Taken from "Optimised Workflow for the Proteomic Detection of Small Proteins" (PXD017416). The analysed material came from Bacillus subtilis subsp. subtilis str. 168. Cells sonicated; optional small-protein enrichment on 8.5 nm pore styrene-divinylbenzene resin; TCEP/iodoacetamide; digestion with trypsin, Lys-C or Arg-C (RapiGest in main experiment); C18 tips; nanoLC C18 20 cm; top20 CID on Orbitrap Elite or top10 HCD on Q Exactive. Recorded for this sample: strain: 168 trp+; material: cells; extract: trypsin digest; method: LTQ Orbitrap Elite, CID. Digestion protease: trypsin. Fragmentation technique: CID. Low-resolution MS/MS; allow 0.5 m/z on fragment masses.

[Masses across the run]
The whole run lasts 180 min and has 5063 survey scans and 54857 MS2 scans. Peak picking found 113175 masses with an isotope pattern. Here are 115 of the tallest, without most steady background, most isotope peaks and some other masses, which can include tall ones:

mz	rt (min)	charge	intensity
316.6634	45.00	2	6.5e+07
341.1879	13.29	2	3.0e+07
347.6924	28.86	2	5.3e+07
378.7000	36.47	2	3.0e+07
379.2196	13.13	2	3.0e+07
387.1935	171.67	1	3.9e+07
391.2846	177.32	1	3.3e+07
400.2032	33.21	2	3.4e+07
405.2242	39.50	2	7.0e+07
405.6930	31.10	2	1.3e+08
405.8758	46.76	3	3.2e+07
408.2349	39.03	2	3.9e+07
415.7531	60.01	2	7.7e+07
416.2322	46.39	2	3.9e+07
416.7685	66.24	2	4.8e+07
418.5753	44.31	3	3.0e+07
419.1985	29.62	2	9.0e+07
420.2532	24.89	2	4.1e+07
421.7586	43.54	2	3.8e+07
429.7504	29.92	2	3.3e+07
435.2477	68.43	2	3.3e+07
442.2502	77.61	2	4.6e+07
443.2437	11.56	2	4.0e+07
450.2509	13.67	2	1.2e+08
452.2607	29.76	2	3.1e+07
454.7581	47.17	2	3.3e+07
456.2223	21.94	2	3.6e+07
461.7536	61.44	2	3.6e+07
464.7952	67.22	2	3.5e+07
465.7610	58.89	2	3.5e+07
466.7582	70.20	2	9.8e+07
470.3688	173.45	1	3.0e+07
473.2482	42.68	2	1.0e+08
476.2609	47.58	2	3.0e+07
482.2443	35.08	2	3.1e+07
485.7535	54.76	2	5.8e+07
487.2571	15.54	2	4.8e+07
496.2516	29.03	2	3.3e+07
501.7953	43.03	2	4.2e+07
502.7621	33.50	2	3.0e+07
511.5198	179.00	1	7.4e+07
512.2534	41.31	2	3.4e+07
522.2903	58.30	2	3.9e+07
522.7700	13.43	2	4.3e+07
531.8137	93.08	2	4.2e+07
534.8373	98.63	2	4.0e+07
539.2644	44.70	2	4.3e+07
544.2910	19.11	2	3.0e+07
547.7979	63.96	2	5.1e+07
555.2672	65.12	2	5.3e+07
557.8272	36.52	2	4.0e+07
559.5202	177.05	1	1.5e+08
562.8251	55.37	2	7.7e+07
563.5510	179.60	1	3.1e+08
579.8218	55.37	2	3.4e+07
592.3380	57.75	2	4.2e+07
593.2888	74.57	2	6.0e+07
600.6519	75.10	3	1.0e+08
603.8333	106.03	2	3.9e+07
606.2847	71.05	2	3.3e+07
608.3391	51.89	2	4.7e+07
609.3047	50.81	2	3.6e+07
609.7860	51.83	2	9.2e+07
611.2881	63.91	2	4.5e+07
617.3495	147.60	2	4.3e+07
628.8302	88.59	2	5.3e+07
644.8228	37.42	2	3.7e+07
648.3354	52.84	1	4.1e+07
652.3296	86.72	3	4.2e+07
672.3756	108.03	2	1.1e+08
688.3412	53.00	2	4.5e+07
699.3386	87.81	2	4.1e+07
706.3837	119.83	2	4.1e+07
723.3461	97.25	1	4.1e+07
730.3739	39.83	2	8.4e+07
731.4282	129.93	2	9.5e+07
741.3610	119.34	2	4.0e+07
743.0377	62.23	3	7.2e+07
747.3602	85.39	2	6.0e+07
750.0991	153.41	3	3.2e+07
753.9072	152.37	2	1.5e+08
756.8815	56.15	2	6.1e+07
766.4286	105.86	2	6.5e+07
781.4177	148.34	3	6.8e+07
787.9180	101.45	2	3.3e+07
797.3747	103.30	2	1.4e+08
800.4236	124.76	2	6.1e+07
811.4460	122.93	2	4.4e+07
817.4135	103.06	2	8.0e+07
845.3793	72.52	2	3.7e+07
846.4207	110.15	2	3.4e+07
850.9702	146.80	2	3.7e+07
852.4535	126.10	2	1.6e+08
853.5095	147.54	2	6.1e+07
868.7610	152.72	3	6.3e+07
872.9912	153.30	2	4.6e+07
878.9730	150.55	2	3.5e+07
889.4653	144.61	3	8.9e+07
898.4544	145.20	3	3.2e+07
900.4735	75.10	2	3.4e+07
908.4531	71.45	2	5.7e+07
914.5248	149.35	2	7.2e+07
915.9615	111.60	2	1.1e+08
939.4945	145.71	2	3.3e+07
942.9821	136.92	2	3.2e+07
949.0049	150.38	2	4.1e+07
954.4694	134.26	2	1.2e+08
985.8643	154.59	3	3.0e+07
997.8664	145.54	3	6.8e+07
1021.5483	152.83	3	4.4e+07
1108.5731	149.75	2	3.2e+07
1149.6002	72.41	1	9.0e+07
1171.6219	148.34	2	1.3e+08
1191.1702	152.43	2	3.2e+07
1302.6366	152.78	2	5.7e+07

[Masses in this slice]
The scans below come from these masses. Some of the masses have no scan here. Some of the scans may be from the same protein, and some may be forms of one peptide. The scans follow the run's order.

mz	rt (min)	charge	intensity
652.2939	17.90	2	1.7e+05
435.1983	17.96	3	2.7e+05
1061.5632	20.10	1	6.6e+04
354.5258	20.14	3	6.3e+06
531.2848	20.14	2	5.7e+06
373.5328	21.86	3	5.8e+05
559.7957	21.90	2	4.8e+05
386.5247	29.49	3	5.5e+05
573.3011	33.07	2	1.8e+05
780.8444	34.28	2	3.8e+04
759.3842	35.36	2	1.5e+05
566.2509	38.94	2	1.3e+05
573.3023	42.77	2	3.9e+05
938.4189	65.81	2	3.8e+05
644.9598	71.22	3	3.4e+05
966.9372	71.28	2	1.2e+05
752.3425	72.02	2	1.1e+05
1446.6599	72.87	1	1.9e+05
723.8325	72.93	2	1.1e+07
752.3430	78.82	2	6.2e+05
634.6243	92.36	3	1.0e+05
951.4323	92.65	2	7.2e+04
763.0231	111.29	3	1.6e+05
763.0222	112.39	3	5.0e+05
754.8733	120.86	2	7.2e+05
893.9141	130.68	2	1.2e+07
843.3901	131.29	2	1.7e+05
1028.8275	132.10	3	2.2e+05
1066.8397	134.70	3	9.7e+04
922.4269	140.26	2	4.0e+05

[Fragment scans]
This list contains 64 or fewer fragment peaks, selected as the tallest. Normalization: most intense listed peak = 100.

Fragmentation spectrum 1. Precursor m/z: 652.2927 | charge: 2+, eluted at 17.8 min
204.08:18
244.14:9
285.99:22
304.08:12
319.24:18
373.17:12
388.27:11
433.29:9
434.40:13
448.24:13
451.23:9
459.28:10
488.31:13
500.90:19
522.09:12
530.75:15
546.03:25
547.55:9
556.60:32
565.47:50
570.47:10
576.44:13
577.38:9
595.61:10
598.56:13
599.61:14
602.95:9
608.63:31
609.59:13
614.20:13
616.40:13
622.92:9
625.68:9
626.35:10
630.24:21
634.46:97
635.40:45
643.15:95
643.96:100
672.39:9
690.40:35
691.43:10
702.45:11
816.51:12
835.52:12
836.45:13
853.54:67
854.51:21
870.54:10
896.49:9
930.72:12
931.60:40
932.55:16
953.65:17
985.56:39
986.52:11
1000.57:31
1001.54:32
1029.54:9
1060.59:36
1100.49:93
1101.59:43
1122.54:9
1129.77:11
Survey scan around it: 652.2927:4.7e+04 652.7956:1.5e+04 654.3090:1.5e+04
Assigned peaks:
y2 +GK: 204.08
y3 +D: 319.24
y4 +E: 448.24
y5 +K: 576.44
y6 +N: 690.40
y7 +Y: 853.54
y8 +F: 1000.57
y8²⁺: 500.90
y9²⁺ +E: 565.47
b3 +SSE: 304.08
b4 +F: 451.23
b5 +Y: 614.20
b8 +NKE: 985.56
b9 +D: 1100.49
y6-H2O: 672.39
y7-NH3: 836.45
b4-H2O: 433.29
precursor-H2O²⁺: 643.15
y6 isotope: 691.43
y7 isotope: 854.51
b8 isotope: 986.52
b9 isotope: 1101.59
Peptide call: SSEFYNKEDGK (firm)

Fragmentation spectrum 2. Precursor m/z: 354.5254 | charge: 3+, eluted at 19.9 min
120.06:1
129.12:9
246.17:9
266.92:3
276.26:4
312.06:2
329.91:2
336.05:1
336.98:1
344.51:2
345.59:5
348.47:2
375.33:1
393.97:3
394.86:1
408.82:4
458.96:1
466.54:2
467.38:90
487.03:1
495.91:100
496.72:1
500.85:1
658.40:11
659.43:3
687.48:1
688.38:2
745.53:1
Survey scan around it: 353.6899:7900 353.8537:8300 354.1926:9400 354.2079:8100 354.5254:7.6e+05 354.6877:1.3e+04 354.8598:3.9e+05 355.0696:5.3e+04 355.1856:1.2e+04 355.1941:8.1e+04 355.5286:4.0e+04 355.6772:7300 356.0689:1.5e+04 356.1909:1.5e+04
Assigned peaks:
y2 +VK: 246.17
y6: 658.40
y7²⁺ +K: 393.97
y8²⁺ +F: 467.38
y8³⁺: 312.06
y9²⁺ +G: 495.91
b2 +AG: 129.12
b3 +F: 276.26
b8²⁺: 408.82
y6 isotope: 659.43
Peptide call: AGFKPGEEVK (firm)

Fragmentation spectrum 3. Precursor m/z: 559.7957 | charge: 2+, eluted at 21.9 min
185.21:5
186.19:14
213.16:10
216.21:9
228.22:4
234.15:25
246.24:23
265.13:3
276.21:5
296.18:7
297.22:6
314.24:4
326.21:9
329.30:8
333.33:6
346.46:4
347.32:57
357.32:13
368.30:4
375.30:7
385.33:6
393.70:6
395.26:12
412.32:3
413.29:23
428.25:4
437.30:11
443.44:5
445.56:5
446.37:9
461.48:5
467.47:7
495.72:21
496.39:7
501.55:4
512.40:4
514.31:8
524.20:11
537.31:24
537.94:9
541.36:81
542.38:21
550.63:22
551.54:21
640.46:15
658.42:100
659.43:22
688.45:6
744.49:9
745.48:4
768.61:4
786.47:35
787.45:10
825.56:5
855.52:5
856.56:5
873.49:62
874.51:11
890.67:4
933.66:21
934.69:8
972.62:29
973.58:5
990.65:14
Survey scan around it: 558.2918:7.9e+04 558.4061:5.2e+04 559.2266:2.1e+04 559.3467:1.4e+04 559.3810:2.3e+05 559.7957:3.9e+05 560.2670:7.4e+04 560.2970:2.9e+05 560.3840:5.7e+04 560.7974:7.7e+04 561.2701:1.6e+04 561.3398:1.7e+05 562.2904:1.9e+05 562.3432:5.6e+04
Against scan 2, this peptide measures about 57.02 Da heavier. The peaks in common include that scan's y2, y6 and y8²⁺. Shifted by that mass, divided by the ion's charge: that scan's b2 to 186.19, b3 to 333.33, b8²⁺ to 437.30.
Assigned peaks:
y2 +VK: 246.24
y3 +E: 375.30
y6 +PGE: 658.42
y7 +K: 786.47
y8 +F: 933.66
y8²⁺: 467.47
y9 +G: 990.65
b2 +(cam)-AG: 186.19
b3 +F: 333.33
b4 +K: 461.48
b7 +PGE: 744.49
b8 +E: 873.49
b8²⁺: 437.30
y2-H2O: 228.22
y3-H2O: 357.32
y6-H2O: 640.46
y7-H2O: 768.61
b4-H2O: 443.44
b5-NH3: 541.36
b8-H2O: 855.52
b8-NH3: 856.56
b9 or y9-H2O: 972.62
b5-NH3 isotope: 542.38
y6 isotope: 659.43
b7 isotope: 745.48
y7 isotope: 787.45
b8 isotope: 874.51
y8 isotope: 934.69
Peptide call: (cam)-AGFKPGEEVK (good)

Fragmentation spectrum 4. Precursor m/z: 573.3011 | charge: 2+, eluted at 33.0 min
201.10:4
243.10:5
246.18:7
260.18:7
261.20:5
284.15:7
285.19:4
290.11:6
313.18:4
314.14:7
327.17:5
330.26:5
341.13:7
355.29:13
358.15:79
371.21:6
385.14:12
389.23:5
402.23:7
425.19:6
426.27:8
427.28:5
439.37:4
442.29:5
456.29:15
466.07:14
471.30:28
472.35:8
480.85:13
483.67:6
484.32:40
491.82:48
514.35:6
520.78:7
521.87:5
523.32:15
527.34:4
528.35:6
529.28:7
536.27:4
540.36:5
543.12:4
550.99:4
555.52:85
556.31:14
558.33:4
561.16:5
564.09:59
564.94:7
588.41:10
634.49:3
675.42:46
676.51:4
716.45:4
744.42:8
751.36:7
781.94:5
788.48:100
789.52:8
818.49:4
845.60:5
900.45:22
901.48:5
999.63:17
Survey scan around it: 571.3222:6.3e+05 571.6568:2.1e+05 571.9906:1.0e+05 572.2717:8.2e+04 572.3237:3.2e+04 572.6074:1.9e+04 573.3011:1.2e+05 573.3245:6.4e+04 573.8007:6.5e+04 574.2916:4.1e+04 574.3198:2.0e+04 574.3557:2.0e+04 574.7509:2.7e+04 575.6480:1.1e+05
Assigned peaks:
y2 +VK: 246.18
y4 +GV: 402.23
y6 +GE: 588.41
y7 +S: 675.42
y8 +L: 788.48
y9²⁺ +H(cam): 491.82
b2 +YH(cam): 358.15
b3 +L: 471.30
b4 +S: 558.33
b6 +GE: 744.42
b8 +GV: 900.45
b9 +V: 999.63
y5-NH3: 514.35
b4-H2O: 540.36
a2: 330.26
precursor-H2O²⁺: 564.09
b3 isotope: 472.35
y7 isotope: 676.51
y8 isotope: 789.52
b8 isotope: 901.48
Peptide call: YH(cam)LSGEGVVK (fair); alternatively (cam)-YHLSGEGVVK (speculative)
These differ only in where the modification sits.

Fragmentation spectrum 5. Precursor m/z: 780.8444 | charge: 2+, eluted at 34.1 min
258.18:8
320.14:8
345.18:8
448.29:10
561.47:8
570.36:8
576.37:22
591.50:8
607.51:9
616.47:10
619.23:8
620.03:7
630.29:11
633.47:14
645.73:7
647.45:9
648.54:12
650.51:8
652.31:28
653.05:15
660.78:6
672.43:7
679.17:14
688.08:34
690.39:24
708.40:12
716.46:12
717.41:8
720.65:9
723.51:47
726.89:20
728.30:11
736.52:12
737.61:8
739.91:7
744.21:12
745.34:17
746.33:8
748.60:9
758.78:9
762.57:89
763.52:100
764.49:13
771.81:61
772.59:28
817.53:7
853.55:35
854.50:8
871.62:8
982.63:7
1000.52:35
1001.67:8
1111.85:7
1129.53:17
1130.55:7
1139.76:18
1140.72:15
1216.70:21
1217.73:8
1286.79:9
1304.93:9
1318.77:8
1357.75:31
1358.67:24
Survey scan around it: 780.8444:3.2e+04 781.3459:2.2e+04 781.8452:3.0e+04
Compared with scan 1, this peptide measures about 257.10 Da heavier. The peaks in common include that scan's y4, y5, y6, y7 and y8. Shifted by that mass: scan 1's b3 to 561.47 (b6 here), b4 to 708.40 (b7 here), b9 to 1357.75 (b12 here).
Assigned peaks:
y4: 448.29
y5 +K: 576.37
y6 +N: 690.39
y7 +Y: 853.55
y8 +F: 1000.52
y9 +E: 1129.53
y10 +S: 1216.70
y11²⁺ +S: 652.31
y12²⁺ +A: 688.08
y13²⁺ +A: 723.51
b3 +DAA: 258.18
b4 +S: 345.18
b6 +SE: 561.47
b7 +F: 708.40
b12: 1357.75
y6-H2O: 672.43
y8-H2O: 982.63
precursor-H2O²⁺: 771.81
y7 isotope: 854.50
y8 isotope: 1001.67
y9 isotope: 1130.55
y10 isotope: 1217.73
b12 isotope: 1358.67
Peptide call: DAASSEFYNKEDGK (firm)

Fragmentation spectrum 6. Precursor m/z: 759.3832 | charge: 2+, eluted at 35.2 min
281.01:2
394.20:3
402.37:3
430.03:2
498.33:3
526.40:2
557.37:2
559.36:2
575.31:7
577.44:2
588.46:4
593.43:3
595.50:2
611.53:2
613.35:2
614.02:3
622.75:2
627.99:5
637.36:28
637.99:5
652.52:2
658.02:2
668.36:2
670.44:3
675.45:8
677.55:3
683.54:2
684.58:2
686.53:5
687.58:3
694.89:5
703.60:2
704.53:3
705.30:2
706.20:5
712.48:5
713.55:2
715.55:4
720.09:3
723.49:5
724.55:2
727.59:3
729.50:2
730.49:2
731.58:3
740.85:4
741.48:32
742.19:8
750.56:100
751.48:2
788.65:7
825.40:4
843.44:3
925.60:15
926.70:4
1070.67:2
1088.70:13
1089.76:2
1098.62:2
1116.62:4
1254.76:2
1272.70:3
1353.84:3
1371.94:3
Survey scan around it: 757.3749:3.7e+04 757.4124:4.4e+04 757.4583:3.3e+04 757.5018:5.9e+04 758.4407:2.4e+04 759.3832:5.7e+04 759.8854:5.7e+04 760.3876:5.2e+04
Assigned peaks:
y6: 588.46
y7 +S: 675.45
y8 +L: 788.65
y9 +H: 925.60
y10 +Y: 1088.70
b5: 593.43
b7 +HL: 843.44
b10 +SGE: 1116.62
b12 +GV: 1272.70
y10-H2O: 1070.67
b5-H2O: 575.31
b6-H2O: 712.48
b7-H2O: 825.40
b10-H2O: 1098.62
b12-H2O: 1254.76
b13-H2O: 1353.84
precursor-H2O²⁺: 750.56
b6-H2O isotope: 713.55
y9 isotope: 926.70
y10 isotope: 1089.76
Peptide call: EDGKYHLSGEGVVK (firm)

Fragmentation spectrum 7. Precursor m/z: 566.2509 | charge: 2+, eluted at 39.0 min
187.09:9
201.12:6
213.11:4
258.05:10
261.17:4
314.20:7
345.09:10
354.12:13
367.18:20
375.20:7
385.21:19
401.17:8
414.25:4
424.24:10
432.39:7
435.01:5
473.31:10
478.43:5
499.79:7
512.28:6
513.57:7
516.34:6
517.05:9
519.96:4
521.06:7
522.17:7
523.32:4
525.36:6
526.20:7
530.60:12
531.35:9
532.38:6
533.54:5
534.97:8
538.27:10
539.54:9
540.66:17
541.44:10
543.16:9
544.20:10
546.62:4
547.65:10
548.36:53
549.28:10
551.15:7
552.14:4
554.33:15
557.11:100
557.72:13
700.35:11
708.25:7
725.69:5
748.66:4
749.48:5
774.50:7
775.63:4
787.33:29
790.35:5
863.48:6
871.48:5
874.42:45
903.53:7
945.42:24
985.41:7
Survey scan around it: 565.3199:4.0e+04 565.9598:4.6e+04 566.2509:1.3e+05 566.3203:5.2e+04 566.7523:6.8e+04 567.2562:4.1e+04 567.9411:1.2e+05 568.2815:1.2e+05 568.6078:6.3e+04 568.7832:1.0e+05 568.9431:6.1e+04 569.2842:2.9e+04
Compared with scan 5, this peptide measures about 429.19 Da lighter. Shared peaks include scan 5's b3, b4 and b7. Shifted by that mass, divided by the ion's charge: that scan's y6 to 261.17 (y2 here), y7 to 424.24 (y3 here), y9 to 700.35 (y5 here), y10 to 787.33 (y6 here), y12²⁺ to 473.31 (y8²⁺ here).
Assigned peaks:
y2 +NK: 261.17
y3 +Y: 424.24
y5 +EF: 700.35
y6 +S: 787.33
y7 +S: 874.42
y8 +A: 945.42
y8²⁺: 473.31
b2 +DA: 187.09
b3 +A: 258.05
b4 +S: 345.09
b7 +SEF: 708.25
b8 +Y: 871.48
b9 +N: 985.41
y4-NH3: 554.33
y6-H2O²⁺: 385.21
b5-H2O: 414.25
b6-H2O: 543.16
precursor-H2O²⁺: 557.11
Peptide call: DAASSEFYNK (firm)

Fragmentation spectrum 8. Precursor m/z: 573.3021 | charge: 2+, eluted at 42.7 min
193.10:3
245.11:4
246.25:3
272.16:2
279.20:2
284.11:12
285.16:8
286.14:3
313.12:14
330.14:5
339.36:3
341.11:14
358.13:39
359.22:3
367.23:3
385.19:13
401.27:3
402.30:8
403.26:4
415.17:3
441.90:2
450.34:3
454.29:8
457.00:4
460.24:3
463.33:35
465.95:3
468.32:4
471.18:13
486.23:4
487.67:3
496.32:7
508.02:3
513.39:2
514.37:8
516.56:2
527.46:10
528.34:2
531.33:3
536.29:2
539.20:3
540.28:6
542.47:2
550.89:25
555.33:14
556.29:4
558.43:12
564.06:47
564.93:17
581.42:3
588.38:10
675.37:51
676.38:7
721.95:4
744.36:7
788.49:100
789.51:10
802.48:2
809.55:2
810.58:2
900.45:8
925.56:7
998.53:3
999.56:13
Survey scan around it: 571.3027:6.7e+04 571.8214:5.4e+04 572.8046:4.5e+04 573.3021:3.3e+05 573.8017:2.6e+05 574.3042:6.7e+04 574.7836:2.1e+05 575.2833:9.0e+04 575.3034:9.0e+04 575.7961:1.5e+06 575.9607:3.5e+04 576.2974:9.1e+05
Against scan 6, this peptide measures about 372.16 Da lighter. The peaks in common include scan 6's y6, y7, y8 and y9. Shifted by that mass: that scan's b7 to 471.18 (b3 here), b10 to 744.36 (b6 here), b12 to 900.45 (b8 here).
Assigned peaks:
y2 +VK: 246.25
y4 +GV: 402.30
y5 +E: 531.33
y6 +G: 588.38
y7 +S: 675.37
y8 +L: 788.49
y9 +H: 925.56
y9²⁺: 463.33
b2 +(cam)-YH: 358.13
b3 +L: 471.18
b4 +S: 558.43
b6 +GE: 744.36
b8 +GV: 900.45
b9 +V: 999.56
y4-NH3: 385.19
y5-H2O: 513.39
y5-NH3: 514.37
b2-NH3: 341.11
b4-H2O: 540.28
a1: 193.10
a2: 330.14
precursor-H2O²⁺: 564.06
b2 isotope: 359.22
y7 isotope: 676.38
y8 isotope: 789.51
Peptide call: (cam)-YHLSGEGVVK (fair)

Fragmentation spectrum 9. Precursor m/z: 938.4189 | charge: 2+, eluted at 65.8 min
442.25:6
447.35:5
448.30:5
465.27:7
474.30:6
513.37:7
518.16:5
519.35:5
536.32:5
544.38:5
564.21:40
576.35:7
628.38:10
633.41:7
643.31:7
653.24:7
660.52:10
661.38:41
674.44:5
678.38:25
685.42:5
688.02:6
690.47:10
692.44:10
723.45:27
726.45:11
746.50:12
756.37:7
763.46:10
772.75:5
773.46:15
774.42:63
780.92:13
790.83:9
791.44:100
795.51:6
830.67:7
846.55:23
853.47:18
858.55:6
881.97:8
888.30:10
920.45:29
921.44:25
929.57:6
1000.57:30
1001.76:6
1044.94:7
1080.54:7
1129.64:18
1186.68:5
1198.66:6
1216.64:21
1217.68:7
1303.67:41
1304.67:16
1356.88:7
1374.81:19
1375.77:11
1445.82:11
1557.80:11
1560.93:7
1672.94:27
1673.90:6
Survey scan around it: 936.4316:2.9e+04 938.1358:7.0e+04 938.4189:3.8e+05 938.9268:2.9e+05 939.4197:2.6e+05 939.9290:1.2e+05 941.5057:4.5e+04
Compared with scan 5, the neutral mass is about 315.15 Da heavier. The peaks in common include scan 5's y5, y6, y7, y8, y9, y10, y12²⁺ and y13²⁺. Shifted by that mass: scan 5's b4 to 660.52 (b7 here), b12 to 1672.94 (b15 here).
Assigned peaks:
y4: 448.30
y5 +K: 576.35
y6 +N: 690.47
y7 +Y: 853.47
y8 +F: 1000.57
y9 +E: 1129.64
y10 +S: 1216.64
y11 +S: 1303.67
y12 +A: 1374.81
y12²⁺: 688.02
y13 +A: 1445.82
y13²⁺: 723.45
y14 +D: 1560.93
y14²⁺: 780.92
y15²⁺ +M: 846.55
y16²⁺ +A: 881.97
b7: 660.52
b11: 1186.68
b14 +NKE: 1557.80
b15 +D: 1672.94
y10-H2O: 1198.66
b9-H2O: 858.55
a5: 474.30
precursor-H2O²⁺: 929.57
y8 isotope: 1001.76
y10 isotope: 1217.68
y11 isotope: 1304.67
y12 isotope: 1375.77
Peptide call: LAMDAASSEFYNKEDGK (good)

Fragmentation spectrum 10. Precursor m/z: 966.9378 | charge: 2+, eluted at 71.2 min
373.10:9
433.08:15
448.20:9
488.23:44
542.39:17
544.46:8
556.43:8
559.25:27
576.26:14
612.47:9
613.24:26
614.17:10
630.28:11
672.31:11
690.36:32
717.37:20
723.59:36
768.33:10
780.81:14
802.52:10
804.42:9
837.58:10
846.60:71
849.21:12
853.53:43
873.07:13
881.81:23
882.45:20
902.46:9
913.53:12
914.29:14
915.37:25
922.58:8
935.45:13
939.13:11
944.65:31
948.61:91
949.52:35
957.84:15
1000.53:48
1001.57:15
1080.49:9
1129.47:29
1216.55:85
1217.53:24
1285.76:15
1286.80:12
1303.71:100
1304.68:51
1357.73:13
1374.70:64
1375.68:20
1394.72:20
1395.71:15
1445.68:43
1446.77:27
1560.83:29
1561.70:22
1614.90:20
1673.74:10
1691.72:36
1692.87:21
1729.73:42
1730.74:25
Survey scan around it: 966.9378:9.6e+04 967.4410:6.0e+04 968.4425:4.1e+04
Compared with scan 9, the neutral mass is about 57.04 Da heavier. Shared peaks include scan 9's y11, y12, y13, y13²⁺, y14, y14²⁺, y15²⁺ and y16²⁺. Moved by the same mass: that scan's b7 to 717.37, b15 to 1729.73.
Assigned peaks:
y4: 448.20
y5 +K: 576.26
y6 +N: 690.36
y7 +Y: 853.53
y8 +F: 1000.53
y9 +E: 1129.47
y10 +S: 1216.55
y11 +S: 1303.71
y12 +A: 1374.70
y13 +A: 1445.68
y13²⁺: 723.59
y14 +D: 1560.83
y14²⁺: 780.81
y15 +M: 1691.72
y15²⁺: 846.60
y16²⁺ +A: 881.81
b3 +(cam)-LAM: 373.10
b4 +D: 488.23
b5 +A: 559.25
b6 +A: 630.28
b7 +S: 717.37
b8 +S: 804.42
b10 +EF: 1080.49
b15: 1729.73
y6-H2O: 672.31
y9-H2O²⁺: 556.43
y15-H2O: 1673.74
y16-H2O²⁺: 873.07
b9-H2O: 915.37
precursor-H2O²⁺: 957.84
y8 isotope: 1001.57
y10 isotope: 1217.53
y11 isotope: 1304.68
y12 isotope: 1375.68
y13 isotope: 1446.77
y14 isotope: 1561.70
y15 isotope: 1692.87
b15 isotope: 1730.74
Peptide call: (cam)-LAMDAASSEFYNKEDGK (good)

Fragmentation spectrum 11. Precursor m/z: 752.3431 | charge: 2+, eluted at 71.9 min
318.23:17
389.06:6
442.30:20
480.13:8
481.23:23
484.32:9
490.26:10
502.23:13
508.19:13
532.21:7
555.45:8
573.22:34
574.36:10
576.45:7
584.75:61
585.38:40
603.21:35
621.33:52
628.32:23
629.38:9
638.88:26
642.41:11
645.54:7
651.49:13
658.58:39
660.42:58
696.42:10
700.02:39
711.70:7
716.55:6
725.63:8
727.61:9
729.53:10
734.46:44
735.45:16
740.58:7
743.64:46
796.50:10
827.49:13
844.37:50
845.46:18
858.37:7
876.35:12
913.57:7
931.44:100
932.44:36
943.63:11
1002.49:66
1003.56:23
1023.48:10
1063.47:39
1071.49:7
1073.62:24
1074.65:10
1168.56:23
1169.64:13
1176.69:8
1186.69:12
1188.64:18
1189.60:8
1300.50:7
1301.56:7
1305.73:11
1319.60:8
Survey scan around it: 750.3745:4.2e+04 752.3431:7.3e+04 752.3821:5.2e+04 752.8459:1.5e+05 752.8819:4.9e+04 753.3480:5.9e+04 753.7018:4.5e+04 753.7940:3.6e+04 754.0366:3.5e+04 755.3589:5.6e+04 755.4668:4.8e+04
Assigned peaks: -
Peptide call: not identified

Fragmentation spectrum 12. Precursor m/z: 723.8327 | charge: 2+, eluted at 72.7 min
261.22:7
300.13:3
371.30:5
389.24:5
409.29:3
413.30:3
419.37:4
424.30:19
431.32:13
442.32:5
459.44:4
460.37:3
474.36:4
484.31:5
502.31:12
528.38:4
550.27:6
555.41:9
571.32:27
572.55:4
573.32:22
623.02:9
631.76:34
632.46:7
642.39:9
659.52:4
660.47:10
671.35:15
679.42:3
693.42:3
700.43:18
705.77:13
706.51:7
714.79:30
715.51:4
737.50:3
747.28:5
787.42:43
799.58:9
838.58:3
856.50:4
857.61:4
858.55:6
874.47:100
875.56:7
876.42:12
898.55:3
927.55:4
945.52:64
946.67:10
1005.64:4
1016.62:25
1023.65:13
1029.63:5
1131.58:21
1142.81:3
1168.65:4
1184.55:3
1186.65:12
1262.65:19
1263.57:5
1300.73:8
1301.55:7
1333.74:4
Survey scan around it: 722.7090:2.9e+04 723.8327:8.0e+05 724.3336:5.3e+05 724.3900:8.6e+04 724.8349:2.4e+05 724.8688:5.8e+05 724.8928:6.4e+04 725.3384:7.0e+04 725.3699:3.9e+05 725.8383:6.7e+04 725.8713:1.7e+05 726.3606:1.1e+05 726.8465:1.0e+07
Relative to scan 7, this peptide measures about 315.16 Da heavier. Recurring here: that scan's y2, y3, y5, y6, y7 and y8. Moved by the same mass: that scan's b2 to 502.31 (b5 here), b3 to 573.32 (b6 here), b4 to 660.47 (b7 here), b7 to 1023.65 (b10 here), b8 to 1186.65 (b11 here).
Assigned peaks:
y2 +NK: 261.22
y3 +Y: 424.30
y4 +F: 571.32
y5 +E: 700.43
y6 +S: 787.42
y7 +S: 874.47
y8 +A: 945.52
y9 +A: 1016.62
y10 +D: 1131.58
y11 +M: 1262.65
y11²⁺: 631.76
y12 +A: 1333.74
b4: 431.32
b5 +A: 502.31
b6 +A: 573.32
b7 +S: 660.47
b8 +S: 747.28
b9 +E: 876.42
b10 +F: 1023.65
b11 +Y: 1186.65
b12 +N: 1300.73
y7-H2O: 856.50
y8-H2O: 927.55
y11-H2O²⁺: 623.02
b4-H2O: 413.30
b5-H2O: 484.31
b6-H2O: 555.41
b7-H2O: 642.39
b9-H2O: 858.55
b10-H2O: 1005.64
b11-H2O: 1168.65
a5: 474.36
precursor-H2O²⁺: 714.79
y7 isotope: 875.56
y8 isotope: 946.67
y11 isotope: 1263.57
b12 isotope: 1301.55
Peptide call: LAMDAASSEFYNK (firm)

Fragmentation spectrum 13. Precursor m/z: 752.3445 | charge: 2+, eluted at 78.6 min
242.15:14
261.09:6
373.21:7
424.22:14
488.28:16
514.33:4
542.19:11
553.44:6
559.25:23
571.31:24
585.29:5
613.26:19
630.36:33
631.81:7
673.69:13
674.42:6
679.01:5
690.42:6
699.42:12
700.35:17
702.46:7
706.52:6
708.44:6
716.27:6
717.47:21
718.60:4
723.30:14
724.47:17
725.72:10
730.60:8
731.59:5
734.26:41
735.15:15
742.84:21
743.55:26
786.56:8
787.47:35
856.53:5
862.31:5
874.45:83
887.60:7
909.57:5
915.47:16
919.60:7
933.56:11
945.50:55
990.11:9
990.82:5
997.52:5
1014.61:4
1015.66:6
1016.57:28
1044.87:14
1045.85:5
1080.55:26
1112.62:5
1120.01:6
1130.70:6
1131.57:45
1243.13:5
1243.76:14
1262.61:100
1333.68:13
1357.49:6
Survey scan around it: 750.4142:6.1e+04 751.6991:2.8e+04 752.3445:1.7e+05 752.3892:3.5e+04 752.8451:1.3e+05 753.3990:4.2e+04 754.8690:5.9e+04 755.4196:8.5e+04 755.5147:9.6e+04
Compared with scan 12, the neutral mass is about 57.02 Da heavier. The peaks in common include scan 12's y6, y7, y8, y9, y10, y11, y11²⁺ and y12. Shifted by that mass: that scan's b4 to 488.28, b5 to 559.25, b6 to 630.36, b7 to 717.47, b9 to 933.56.
Assigned peaks:
y2 +NK: 261.09
y3 +Y: 424.22
y4 +F: 571.31
y5 +E: 700.35
y6 +S: 787.47
y7 +S: 874.45
y8 +A: 945.50
y9 +A: 1016.57
y10 +D: 1131.57
y11 +M: 1262.61
y11²⁺: 631.81
y12 +A: 1333.68
b2 +(cam)-LA: 242.15
b3 +M: 373.21
b4 +D: 488.28
b5 +A: 559.25
b6 +A: 630.36
b7 +S: 717.47
b9 +SE: 933.56
b10 +F: 1080.55
b12 +YN: 1357.49
y4-H2O: 553.44
y7-H2O: 856.53
b7-H2O: 699.42
b8-H2O: 786.56
b9-H2O: 915.47
precursor-H2O²⁺: 743.55
b7 isotope: 718.60
Peptide call: (cam)-LAMDAASSEFYNK (fair)

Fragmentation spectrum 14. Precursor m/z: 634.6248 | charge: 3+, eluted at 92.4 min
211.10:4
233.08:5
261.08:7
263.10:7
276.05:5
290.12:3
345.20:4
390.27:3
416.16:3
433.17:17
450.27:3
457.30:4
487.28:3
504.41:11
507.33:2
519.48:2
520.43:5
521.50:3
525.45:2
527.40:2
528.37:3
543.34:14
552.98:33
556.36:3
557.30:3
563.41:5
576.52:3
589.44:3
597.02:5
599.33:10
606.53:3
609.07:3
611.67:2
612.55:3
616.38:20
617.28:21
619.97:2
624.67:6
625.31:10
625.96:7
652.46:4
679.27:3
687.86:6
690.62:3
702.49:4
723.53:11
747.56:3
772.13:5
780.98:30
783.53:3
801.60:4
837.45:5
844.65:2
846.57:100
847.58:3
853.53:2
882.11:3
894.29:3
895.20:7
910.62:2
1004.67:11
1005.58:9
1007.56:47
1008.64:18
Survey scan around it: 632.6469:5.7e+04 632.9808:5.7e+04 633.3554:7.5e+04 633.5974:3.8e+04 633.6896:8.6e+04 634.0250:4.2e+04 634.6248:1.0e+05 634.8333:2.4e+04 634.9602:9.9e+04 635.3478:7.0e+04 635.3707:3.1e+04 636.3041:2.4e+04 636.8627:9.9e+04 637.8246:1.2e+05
Relative to scan 9, this peptide measures about 26.03 Da heavier. The peaks in common include scan 9's y7, y12²⁺, y13²⁺, y14²⁺, y15²⁺ and y16²⁺.
Assigned peaks:
y7: 853.53
y11²⁺: 652.46
y12²⁺ +A: 687.86
y13²⁺ +A: 723.53
y14²⁺ +D: 780.98
y15²⁺ +M: 846.57
y16²⁺ +A: 882.11
b2 +(+26)-LA: 211.10
b4 +MD: 457.30
b5 +A: 528.37
b6 +A: 599.33
Peptide call: (+26)-LAMDAASSEFYNKEDGK (fair)

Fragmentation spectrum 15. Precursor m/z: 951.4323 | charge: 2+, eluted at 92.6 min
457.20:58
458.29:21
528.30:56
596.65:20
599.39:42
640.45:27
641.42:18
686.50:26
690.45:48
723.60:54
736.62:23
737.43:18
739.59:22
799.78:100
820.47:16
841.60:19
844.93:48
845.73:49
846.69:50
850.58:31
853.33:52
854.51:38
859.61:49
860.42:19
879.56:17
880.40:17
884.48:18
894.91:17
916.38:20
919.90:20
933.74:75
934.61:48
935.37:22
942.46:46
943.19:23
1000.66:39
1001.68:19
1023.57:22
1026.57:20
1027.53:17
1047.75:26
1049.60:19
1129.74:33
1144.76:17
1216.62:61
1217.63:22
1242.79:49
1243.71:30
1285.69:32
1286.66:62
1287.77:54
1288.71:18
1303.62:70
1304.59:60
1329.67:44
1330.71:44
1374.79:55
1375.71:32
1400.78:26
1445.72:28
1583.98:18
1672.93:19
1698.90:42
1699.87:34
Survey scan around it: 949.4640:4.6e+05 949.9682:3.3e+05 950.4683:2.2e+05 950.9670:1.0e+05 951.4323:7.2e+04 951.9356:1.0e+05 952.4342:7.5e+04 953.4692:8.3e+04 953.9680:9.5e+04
Against scan 9, this peptide measures about 26.03 Da heavier. The peaks in common include scan 9's y8, y9, y10, y11, y12, y13, y13²⁺ and y15²⁺. Shifted by that mass: that scan's b7 to 686.50, b14 to 1583.98, b15 to 1698.90.
Assigned peaks:
y6: 690.45
y7 +Y: 853.33
y8 +F: 1000.66
y9 +E: 1129.74
y10 +S: 1216.62
y11 +S: 1303.62
y12 +A: 1374.79
y13 +A: 1445.72
y13²⁺: 723.60
y15²⁺ +MD: 846.69
b4: 457.20
b5 +A: 528.30
b6 +A: 599.39
b7 +S: 686.50
b10 +SEF: 1049.60
b14: 1583.98
b15 +D: 1698.90
b9-H2O: 884.48
precursor-H2O²⁺: 942.46
b4 isotope: 458.29
y8 isotope: 1001.68
y10 isotope: 1217.63
y11 isotope: 1304.59
y12 isotope: 1375.71
b15 isotope: 1699.87
Peptide call: (+26)-LAMDAASSEFYNKEDGK (tentative)

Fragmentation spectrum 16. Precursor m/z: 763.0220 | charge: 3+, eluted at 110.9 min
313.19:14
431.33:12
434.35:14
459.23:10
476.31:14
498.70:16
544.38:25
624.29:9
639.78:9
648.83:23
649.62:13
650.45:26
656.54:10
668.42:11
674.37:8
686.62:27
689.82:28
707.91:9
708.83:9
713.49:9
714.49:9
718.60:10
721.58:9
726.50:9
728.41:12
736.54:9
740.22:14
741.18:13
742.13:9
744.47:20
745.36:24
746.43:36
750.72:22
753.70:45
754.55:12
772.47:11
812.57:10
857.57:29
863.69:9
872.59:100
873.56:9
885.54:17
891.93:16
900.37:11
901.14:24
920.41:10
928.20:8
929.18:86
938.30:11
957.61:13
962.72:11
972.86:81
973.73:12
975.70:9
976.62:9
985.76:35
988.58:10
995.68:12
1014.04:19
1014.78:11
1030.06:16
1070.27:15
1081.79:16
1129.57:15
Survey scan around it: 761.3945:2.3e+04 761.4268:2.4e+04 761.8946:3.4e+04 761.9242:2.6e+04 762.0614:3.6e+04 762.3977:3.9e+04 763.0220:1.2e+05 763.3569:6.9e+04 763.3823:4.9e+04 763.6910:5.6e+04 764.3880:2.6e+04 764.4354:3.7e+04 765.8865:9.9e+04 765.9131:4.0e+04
Assigned peaks:
y5: 656.54
y7 +ND: 885.54
y9 +DE: 1129.57
y11²⁺ +GL: 650.45
y12²⁺ +D: 707.91
y13²⁺ +E: 772.47
y15²⁺ +SI: 872.59
y16²⁺ +I: 929.18
y17²⁺ +I: 985.76
b3 +(cam)-YPI: 431.33
b4 +I: 544.38
b6 +SI: 744.47
b8 +ED: 988.58
b6-H2O: 726.50
Peptide call: (cam)-YPIISIEDGLDENDWEGHK (fair)

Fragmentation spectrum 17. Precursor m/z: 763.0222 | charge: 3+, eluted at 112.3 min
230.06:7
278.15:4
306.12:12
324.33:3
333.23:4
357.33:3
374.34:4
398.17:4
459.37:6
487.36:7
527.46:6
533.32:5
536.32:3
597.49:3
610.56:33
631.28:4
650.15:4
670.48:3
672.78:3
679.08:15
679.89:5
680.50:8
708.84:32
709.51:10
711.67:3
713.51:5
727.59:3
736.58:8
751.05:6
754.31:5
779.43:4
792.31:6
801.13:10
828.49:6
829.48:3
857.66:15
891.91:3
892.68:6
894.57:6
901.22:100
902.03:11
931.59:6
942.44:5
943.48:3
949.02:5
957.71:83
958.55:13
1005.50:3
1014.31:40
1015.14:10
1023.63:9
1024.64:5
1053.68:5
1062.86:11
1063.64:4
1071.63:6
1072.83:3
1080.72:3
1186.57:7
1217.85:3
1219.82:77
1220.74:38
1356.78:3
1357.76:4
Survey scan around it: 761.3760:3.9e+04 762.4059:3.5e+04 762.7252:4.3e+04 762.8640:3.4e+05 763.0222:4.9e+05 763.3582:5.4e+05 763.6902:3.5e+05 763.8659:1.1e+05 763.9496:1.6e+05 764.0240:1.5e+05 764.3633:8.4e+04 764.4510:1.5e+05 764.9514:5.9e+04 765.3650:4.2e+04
Assigned peaks:
y3 +GH(cam)K: 398.17
y4 +E: 527.46
y5 +W: 713.51
y6 +D: 828.49
y7 +N: 942.44
y8 +E: 1071.63
y8²⁺: 536.32
y9 +D: 1186.57
y11 +GL: 1356.78
y11²⁺: 679.08
y12²⁺ +D: 736.58
y13²⁺ +E: 801.13
y14²⁺ +I: 857.66
y15²⁺ +S: 901.22
y16²⁺ +I: 957.71
y17²⁺ +I: 1014.31
y18²⁺ +P: 1062.86
y18³⁺: 708.84
b3 +YPI: 374.34
b4 +I: 487.36
b8: 931.59
y2-NH3: 324.33
y6 isotope: 829.48
y7 isotope: 943.48
Peptide call: YPIISIEDGLDENDWEGH(cam)K (fair)

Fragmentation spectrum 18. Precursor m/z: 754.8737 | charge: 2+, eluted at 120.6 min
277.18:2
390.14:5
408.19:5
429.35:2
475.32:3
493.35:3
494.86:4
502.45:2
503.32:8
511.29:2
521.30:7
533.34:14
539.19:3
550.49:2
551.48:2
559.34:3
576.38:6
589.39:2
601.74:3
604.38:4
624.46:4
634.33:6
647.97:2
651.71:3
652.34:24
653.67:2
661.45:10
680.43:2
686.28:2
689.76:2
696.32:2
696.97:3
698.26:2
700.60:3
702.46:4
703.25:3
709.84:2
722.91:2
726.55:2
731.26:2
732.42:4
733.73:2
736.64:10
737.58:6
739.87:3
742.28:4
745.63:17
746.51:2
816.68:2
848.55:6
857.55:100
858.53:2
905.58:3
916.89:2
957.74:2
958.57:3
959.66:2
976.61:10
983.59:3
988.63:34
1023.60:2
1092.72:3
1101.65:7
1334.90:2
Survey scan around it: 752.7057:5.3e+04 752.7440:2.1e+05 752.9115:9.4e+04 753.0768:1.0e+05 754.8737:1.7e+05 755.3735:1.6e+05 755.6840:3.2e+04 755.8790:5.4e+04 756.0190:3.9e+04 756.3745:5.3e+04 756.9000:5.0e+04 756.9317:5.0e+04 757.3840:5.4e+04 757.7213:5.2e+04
Assigned peaks:
y4: 533.34
y5 +A: 604.38
y6 +G: 661.45
y8 +PV: 857.55
y9 +M: 988.63
y9²⁺: 494.86
y10 +I: 1101.65
y10²⁺: 551.48
b2 +EF: 277.18
b3 +M: 408.19
b4 +I: 521.30
b5 +M: 652.34
b7 +PV: 848.55
b8 +G: 905.58
b9 +A: 976.61
b3-H2O: 390.14
b4-H2O: 503.32
b5-H2O: 634.33
b9-H2O: 958.57
a4: 493.35
a5: 624.46
precursor-H2O²⁺: 745.63
y8 isotope: 858.53
b9-H2O isotope: 959.66
Peptide call: EFMIMPVGAPNFR (firm)

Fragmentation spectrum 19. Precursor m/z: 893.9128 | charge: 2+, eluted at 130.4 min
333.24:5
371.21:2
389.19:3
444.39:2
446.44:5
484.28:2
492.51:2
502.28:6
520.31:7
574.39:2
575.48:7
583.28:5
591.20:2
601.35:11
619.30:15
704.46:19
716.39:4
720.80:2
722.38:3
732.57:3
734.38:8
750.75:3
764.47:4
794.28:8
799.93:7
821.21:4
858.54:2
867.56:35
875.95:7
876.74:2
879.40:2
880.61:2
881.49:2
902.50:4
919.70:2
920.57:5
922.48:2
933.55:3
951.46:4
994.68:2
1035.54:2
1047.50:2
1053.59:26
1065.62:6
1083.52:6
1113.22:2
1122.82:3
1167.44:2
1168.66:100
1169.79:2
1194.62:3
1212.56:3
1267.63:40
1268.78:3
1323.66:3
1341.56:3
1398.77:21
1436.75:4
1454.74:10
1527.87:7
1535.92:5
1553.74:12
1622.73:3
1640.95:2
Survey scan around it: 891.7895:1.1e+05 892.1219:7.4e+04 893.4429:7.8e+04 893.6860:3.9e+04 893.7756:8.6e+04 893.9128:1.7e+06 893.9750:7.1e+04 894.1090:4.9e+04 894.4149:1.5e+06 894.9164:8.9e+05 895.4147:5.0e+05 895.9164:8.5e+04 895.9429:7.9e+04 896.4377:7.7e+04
Assigned peaks:
y3 +VSK: 333.24
y4 +L: 446.44
y5 +E: 575.48
y6 +E: 704.46
y7 +Y: 867.56
y8 +W: 1053.59
y9 +D: 1168.66
y10 +V: 1267.63
y11 +M: 1398.77
y12 +E: 1527.87
y12²⁺: 764.47
y13²⁺ +A: 799.93
b4: 389.19
b5 +M: 520.31
b6 +V: 619.30
b7 +D: 734.38
b8 +W: 920.57
b9 +Y: 1083.52
b10 +E: 1212.56
b11 +E: 1341.56
b12 +L: 1454.74
b13 +V: 1553.74
b14 +S: 1640.95
y8-H2O: 1035.54
b4-H2O: 371.21
b5-H2O: 502.28
b6-H2O: 601.35
b7-H2O: 716.39
b8-H2O: 902.50
b9-H2O: 1065.62
b10-H2O: 1194.62
b11-H2O: 1323.66
b12-H2O: 1436.75
b13-H2O: 1535.92
b14-H2O: 1622.73
y9 isotope: 1169.79
y10 isotope: 1268.78
Peptide call: TSAEMVDWYEELVSK (firm)

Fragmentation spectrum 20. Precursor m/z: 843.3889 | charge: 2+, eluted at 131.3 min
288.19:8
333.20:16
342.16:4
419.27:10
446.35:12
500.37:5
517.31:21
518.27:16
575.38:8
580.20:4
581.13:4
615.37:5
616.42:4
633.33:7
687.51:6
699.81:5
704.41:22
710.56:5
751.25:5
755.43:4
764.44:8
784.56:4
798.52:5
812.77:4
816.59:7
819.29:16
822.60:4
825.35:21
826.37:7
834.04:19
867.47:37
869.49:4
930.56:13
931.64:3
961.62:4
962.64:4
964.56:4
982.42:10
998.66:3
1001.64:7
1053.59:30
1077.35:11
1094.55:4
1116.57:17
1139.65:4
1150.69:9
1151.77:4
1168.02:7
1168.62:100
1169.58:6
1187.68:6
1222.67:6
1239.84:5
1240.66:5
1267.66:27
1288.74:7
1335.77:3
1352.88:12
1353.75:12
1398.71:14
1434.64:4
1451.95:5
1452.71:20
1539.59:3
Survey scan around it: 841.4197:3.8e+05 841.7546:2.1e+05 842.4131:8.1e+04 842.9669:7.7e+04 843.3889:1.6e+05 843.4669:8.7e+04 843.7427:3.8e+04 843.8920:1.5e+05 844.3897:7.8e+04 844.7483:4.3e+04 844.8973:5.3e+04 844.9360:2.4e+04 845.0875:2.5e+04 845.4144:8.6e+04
Compared with scan 19, the neutral mass is about 101.05 Da lighter. Shared peaks include scan 19's y5, y6, y7, y8, y9, y10, y11 and y12²⁺. Moved by the same mass: scan 19's b4 to 288.19 (b3 here), b5 to 419.27 (b4 here), b6 to 518.27 (b5 here), b7 to 633.33 (b6 here), b8 to 819.29 (b7 here).
Assigned peaks:
y3 +VSK: 333.20
y4 +L: 446.35
y5 +E: 575.38
y6 +E: 704.41
y7 +Y: 867.47
y8 +W: 1053.59
y9 +D: 1168.62
y10 +V: 1267.66
y11 +M: 1398.71
y11²⁺: 699.81
y12²⁺ +E: 764.44
b3 +SAE: 288.19
b4 +M: 419.27
b5 +V: 518.27
b6 +D: 633.33
b7 +W: 819.29
b8 +Y: 982.42
b10 +EE: 1240.66
b11 +L: 1353.75
b12 +V: 1452.71
b13 +S: 1539.59
y12-H2O²⁺: 755.43
b5-H2O: 500.37
b6-H2O: 615.37
b8-H2O: 964.56
b12-H2O: 1434.64
y9 isotope: 1169.58
Peptide call: SAEMVDWYEELVSK (firm)

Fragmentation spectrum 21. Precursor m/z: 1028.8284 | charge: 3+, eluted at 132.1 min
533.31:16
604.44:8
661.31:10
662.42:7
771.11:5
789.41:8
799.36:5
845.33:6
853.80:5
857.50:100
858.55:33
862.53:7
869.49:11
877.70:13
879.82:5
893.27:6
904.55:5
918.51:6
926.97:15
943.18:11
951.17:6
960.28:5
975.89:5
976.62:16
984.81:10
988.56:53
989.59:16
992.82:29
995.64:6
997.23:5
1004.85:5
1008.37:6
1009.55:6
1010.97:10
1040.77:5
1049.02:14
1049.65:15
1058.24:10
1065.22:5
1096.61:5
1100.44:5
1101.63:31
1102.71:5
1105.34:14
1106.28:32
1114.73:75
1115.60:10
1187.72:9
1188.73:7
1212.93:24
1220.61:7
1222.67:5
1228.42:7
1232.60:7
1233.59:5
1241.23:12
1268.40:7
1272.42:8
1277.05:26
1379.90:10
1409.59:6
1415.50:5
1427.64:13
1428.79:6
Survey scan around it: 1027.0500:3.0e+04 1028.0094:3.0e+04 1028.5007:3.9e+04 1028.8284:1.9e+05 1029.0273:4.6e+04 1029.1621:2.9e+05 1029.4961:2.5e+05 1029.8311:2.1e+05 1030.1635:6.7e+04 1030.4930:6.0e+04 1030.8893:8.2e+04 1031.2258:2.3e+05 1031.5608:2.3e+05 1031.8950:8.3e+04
Relative to scan 18, the neutral mass is about 1575.73 Da heavier. The peaks in common include that scan's y4, y5, y6, y8, y9 and y10.
Assigned peaks:
y4: 533.31
y5 +A: 604.44
y6 +G: 661.31
y8 +PV: 857.50
y9 +M: 988.56
y10 +I: 1101.63
y19²⁺: 1096.61
y25²⁺: 1379.90
b12: 1220.61
b17²⁺: 926.97
b18²⁺ +M: 992.82
b19²⁺ +I: 1049.02
b20²⁺ +M: 1114.73
b22²⁺ +PV: 1212.93
b23²⁺ +G: 1241.23
b24²⁺ +A: 1277.05
y26-H2O²⁺: 1427.64
y8 isotope: 858.55
y9 isotope: 989.59
y10 isotope: 1102.71
Peptide call: IVNGGEHADNNVDIQEFMIMPVGAPNFR (good)

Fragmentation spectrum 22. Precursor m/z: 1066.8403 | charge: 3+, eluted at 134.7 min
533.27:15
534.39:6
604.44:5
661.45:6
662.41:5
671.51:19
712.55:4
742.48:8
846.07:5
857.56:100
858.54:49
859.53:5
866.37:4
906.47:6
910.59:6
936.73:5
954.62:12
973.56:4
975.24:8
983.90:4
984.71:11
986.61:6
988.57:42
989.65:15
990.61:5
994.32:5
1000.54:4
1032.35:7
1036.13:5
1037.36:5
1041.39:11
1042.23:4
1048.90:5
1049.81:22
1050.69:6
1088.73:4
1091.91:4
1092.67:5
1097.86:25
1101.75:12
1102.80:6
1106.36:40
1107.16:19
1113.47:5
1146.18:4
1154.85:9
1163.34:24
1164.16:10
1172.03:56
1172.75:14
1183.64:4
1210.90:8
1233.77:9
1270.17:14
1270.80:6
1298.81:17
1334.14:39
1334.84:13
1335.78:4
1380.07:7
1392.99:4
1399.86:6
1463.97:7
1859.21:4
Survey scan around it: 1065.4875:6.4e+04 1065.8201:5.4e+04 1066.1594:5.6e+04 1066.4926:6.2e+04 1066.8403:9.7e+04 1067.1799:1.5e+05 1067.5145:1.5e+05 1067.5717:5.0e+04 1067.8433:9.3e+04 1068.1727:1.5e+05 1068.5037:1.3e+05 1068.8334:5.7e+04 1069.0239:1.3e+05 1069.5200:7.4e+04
Relative to scan 21, this peptide measures about 114.04 Da heavier. Shared peaks include scan 21's y4, y5, y6, y8, y9 and y10. Shifted by that mass, divided by the ion's charge: that scan's b12 to 1334.84 (b13 here), b18²⁺ to 1049.81 (b19²⁺ here), b19²⁺ to 1106.36 (b20²⁺ here).
Assigned peaks:
y4: 533.27
y5 +A: 604.44
y6 +G: 661.45
y8 +PV: 857.56
y9 +M: 988.57
y10 +I: 1101.75
b13: 1334.84
b16²⁺ +DIQ: 846.07
b17²⁺ +E: 910.59
b19²⁺ +FM: 1049.81
b20²⁺ +I: 1106.36
y7-H2O: 742.48
y17-H2O²⁺: 973.56
y4 isotope: 534.39
y8 isotope: 858.54
y9 isotope: 989.65
y10 isotope: 1102.80
b13 isotope: 1335.78
Peptide call: NIVNGGEHADNNVDIQEFMIMPVGAPNFR (good)

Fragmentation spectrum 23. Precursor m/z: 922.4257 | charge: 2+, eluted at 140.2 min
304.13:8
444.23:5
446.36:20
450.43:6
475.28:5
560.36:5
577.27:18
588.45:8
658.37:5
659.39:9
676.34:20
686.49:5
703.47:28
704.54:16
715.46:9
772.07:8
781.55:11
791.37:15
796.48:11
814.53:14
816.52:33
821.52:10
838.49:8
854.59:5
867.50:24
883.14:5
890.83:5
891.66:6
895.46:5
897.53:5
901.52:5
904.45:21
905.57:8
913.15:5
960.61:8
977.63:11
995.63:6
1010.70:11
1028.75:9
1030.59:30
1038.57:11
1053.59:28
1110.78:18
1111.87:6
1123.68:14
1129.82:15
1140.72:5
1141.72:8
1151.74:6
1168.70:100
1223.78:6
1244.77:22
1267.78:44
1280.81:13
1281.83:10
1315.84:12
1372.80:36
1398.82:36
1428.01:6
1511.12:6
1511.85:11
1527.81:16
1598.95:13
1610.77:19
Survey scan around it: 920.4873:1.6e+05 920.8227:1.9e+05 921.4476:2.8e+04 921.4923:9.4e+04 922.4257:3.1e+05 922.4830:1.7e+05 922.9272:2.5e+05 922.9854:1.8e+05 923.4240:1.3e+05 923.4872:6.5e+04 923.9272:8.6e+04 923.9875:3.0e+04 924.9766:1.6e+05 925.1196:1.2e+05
Compared with scan 19, this peptide measures about 57.03 Da heavier. Shared peaks include that scan's y7, y8, y9, y10, y11 and y12. Shifted by that mass: that scan's b5 to 577.27, b6 to 676.34, b7 to 791.37, b8 to 977.63, b9 to 1140.72.
Assigned peaks:
y7: 867.50
y8 +W: 1053.59
y9 +D: 1168.70
y10 +V: 1267.78
y11 +M: 1398.82
y12 +E: 1527.81
y13 +A: 1598.95
b5: 577.27
b6 +V: 676.34
b7 +D: 791.37
b8 +W: 977.63
b9 +Y: 1140.72
b12 +EEL: 1511.85
b13 +V: 1610.77
y6-H2O: 686.49
y9-NH3: 1151.74
b5-NH3: 560.36
b6-H2O: 658.37
y4 or b4: 446.36
Peptide call: (cam)-TSAEMVDWYEELVSK (fair)

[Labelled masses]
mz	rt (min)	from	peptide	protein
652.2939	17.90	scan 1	SSEFYNKEDGK	eno
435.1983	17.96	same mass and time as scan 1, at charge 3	SSEFYNKEDGK	eno
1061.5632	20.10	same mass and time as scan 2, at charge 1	AGFKPGEEVK	eno
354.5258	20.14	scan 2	AGFKPGEEVK	eno
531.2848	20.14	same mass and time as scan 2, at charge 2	AGFKPGEEVK	eno
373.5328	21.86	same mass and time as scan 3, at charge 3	(cam)-AGFKPGEEVK	eno
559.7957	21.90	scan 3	(cam)-AGFKPGEEVK	eno
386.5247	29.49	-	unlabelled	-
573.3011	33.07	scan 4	YH(cam)LSGEGVVK (uncertain)	eno, if the peptide is right
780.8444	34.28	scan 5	DAASSEFYNKEDGK	eno
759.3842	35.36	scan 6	EDGKYHLSGEGVVK	eno
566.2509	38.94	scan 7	DAASSEFYNK	eno
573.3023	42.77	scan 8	(cam)-YHLSGEGVVK (uncertain)	eno, if the peptide is right
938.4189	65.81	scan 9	LAMDAASSEFYNKEDGK	eno
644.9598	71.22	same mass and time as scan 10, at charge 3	(cam)-LAMDAASSEFYNKEDGK	eno
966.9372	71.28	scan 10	(cam)-LAMDAASSEFYNKEDGK	eno
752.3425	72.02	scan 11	unlabelled	-
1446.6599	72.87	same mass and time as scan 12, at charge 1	LAMDAASSEFYNK	eno
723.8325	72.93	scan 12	LAMDAASSEFYNK	eno
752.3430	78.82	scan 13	(cam)-LAMDAASSEFYNK (uncertain)	eno, if the peptide is right
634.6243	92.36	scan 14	(+26)-LAMDAASSEFYNKEDGK (uncertain)	eno, if the peptide is right
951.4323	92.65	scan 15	(+26)-LAMDAASSEFYNKEDGK (uncertain)	eno, if the peptide is right
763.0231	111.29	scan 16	(cam)-YPIISIEDGLDENDWEGHK (uncertain)	eno, if the peptide is right
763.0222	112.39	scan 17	YPIISIEDGLDENDWEGH(cam)K (uncertain)	eno, if the peptide is right
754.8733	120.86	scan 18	EFMIMPVGAPNFR	eno
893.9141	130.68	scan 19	TSAEMVDWYEELVSK	eno
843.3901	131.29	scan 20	SAEMVDWYEELVSK	eno
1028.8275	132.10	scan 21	IVNGGEHADNNVDIQEFMIMPVGAPNFR	eno
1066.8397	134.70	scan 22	NIVNGGEHADNNVDIQEFMIMPVGAPNFR	eno
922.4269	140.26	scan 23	(cam)-TSAEMVDWYEELVSK (uncertain)	eno, if the peptide is right

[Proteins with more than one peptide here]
- Scans 1, 2, 3, 5, 6, 7, 9, 10, 12, 18, 19, 20, 21 and 22: 12 peptides of Enolase (eno, P37869). These scans cover residues 148-176 and 229-280 of its 430 residues. Scans 4, 8, 13, 14, 15, 16, 17 and 23 may belong here too.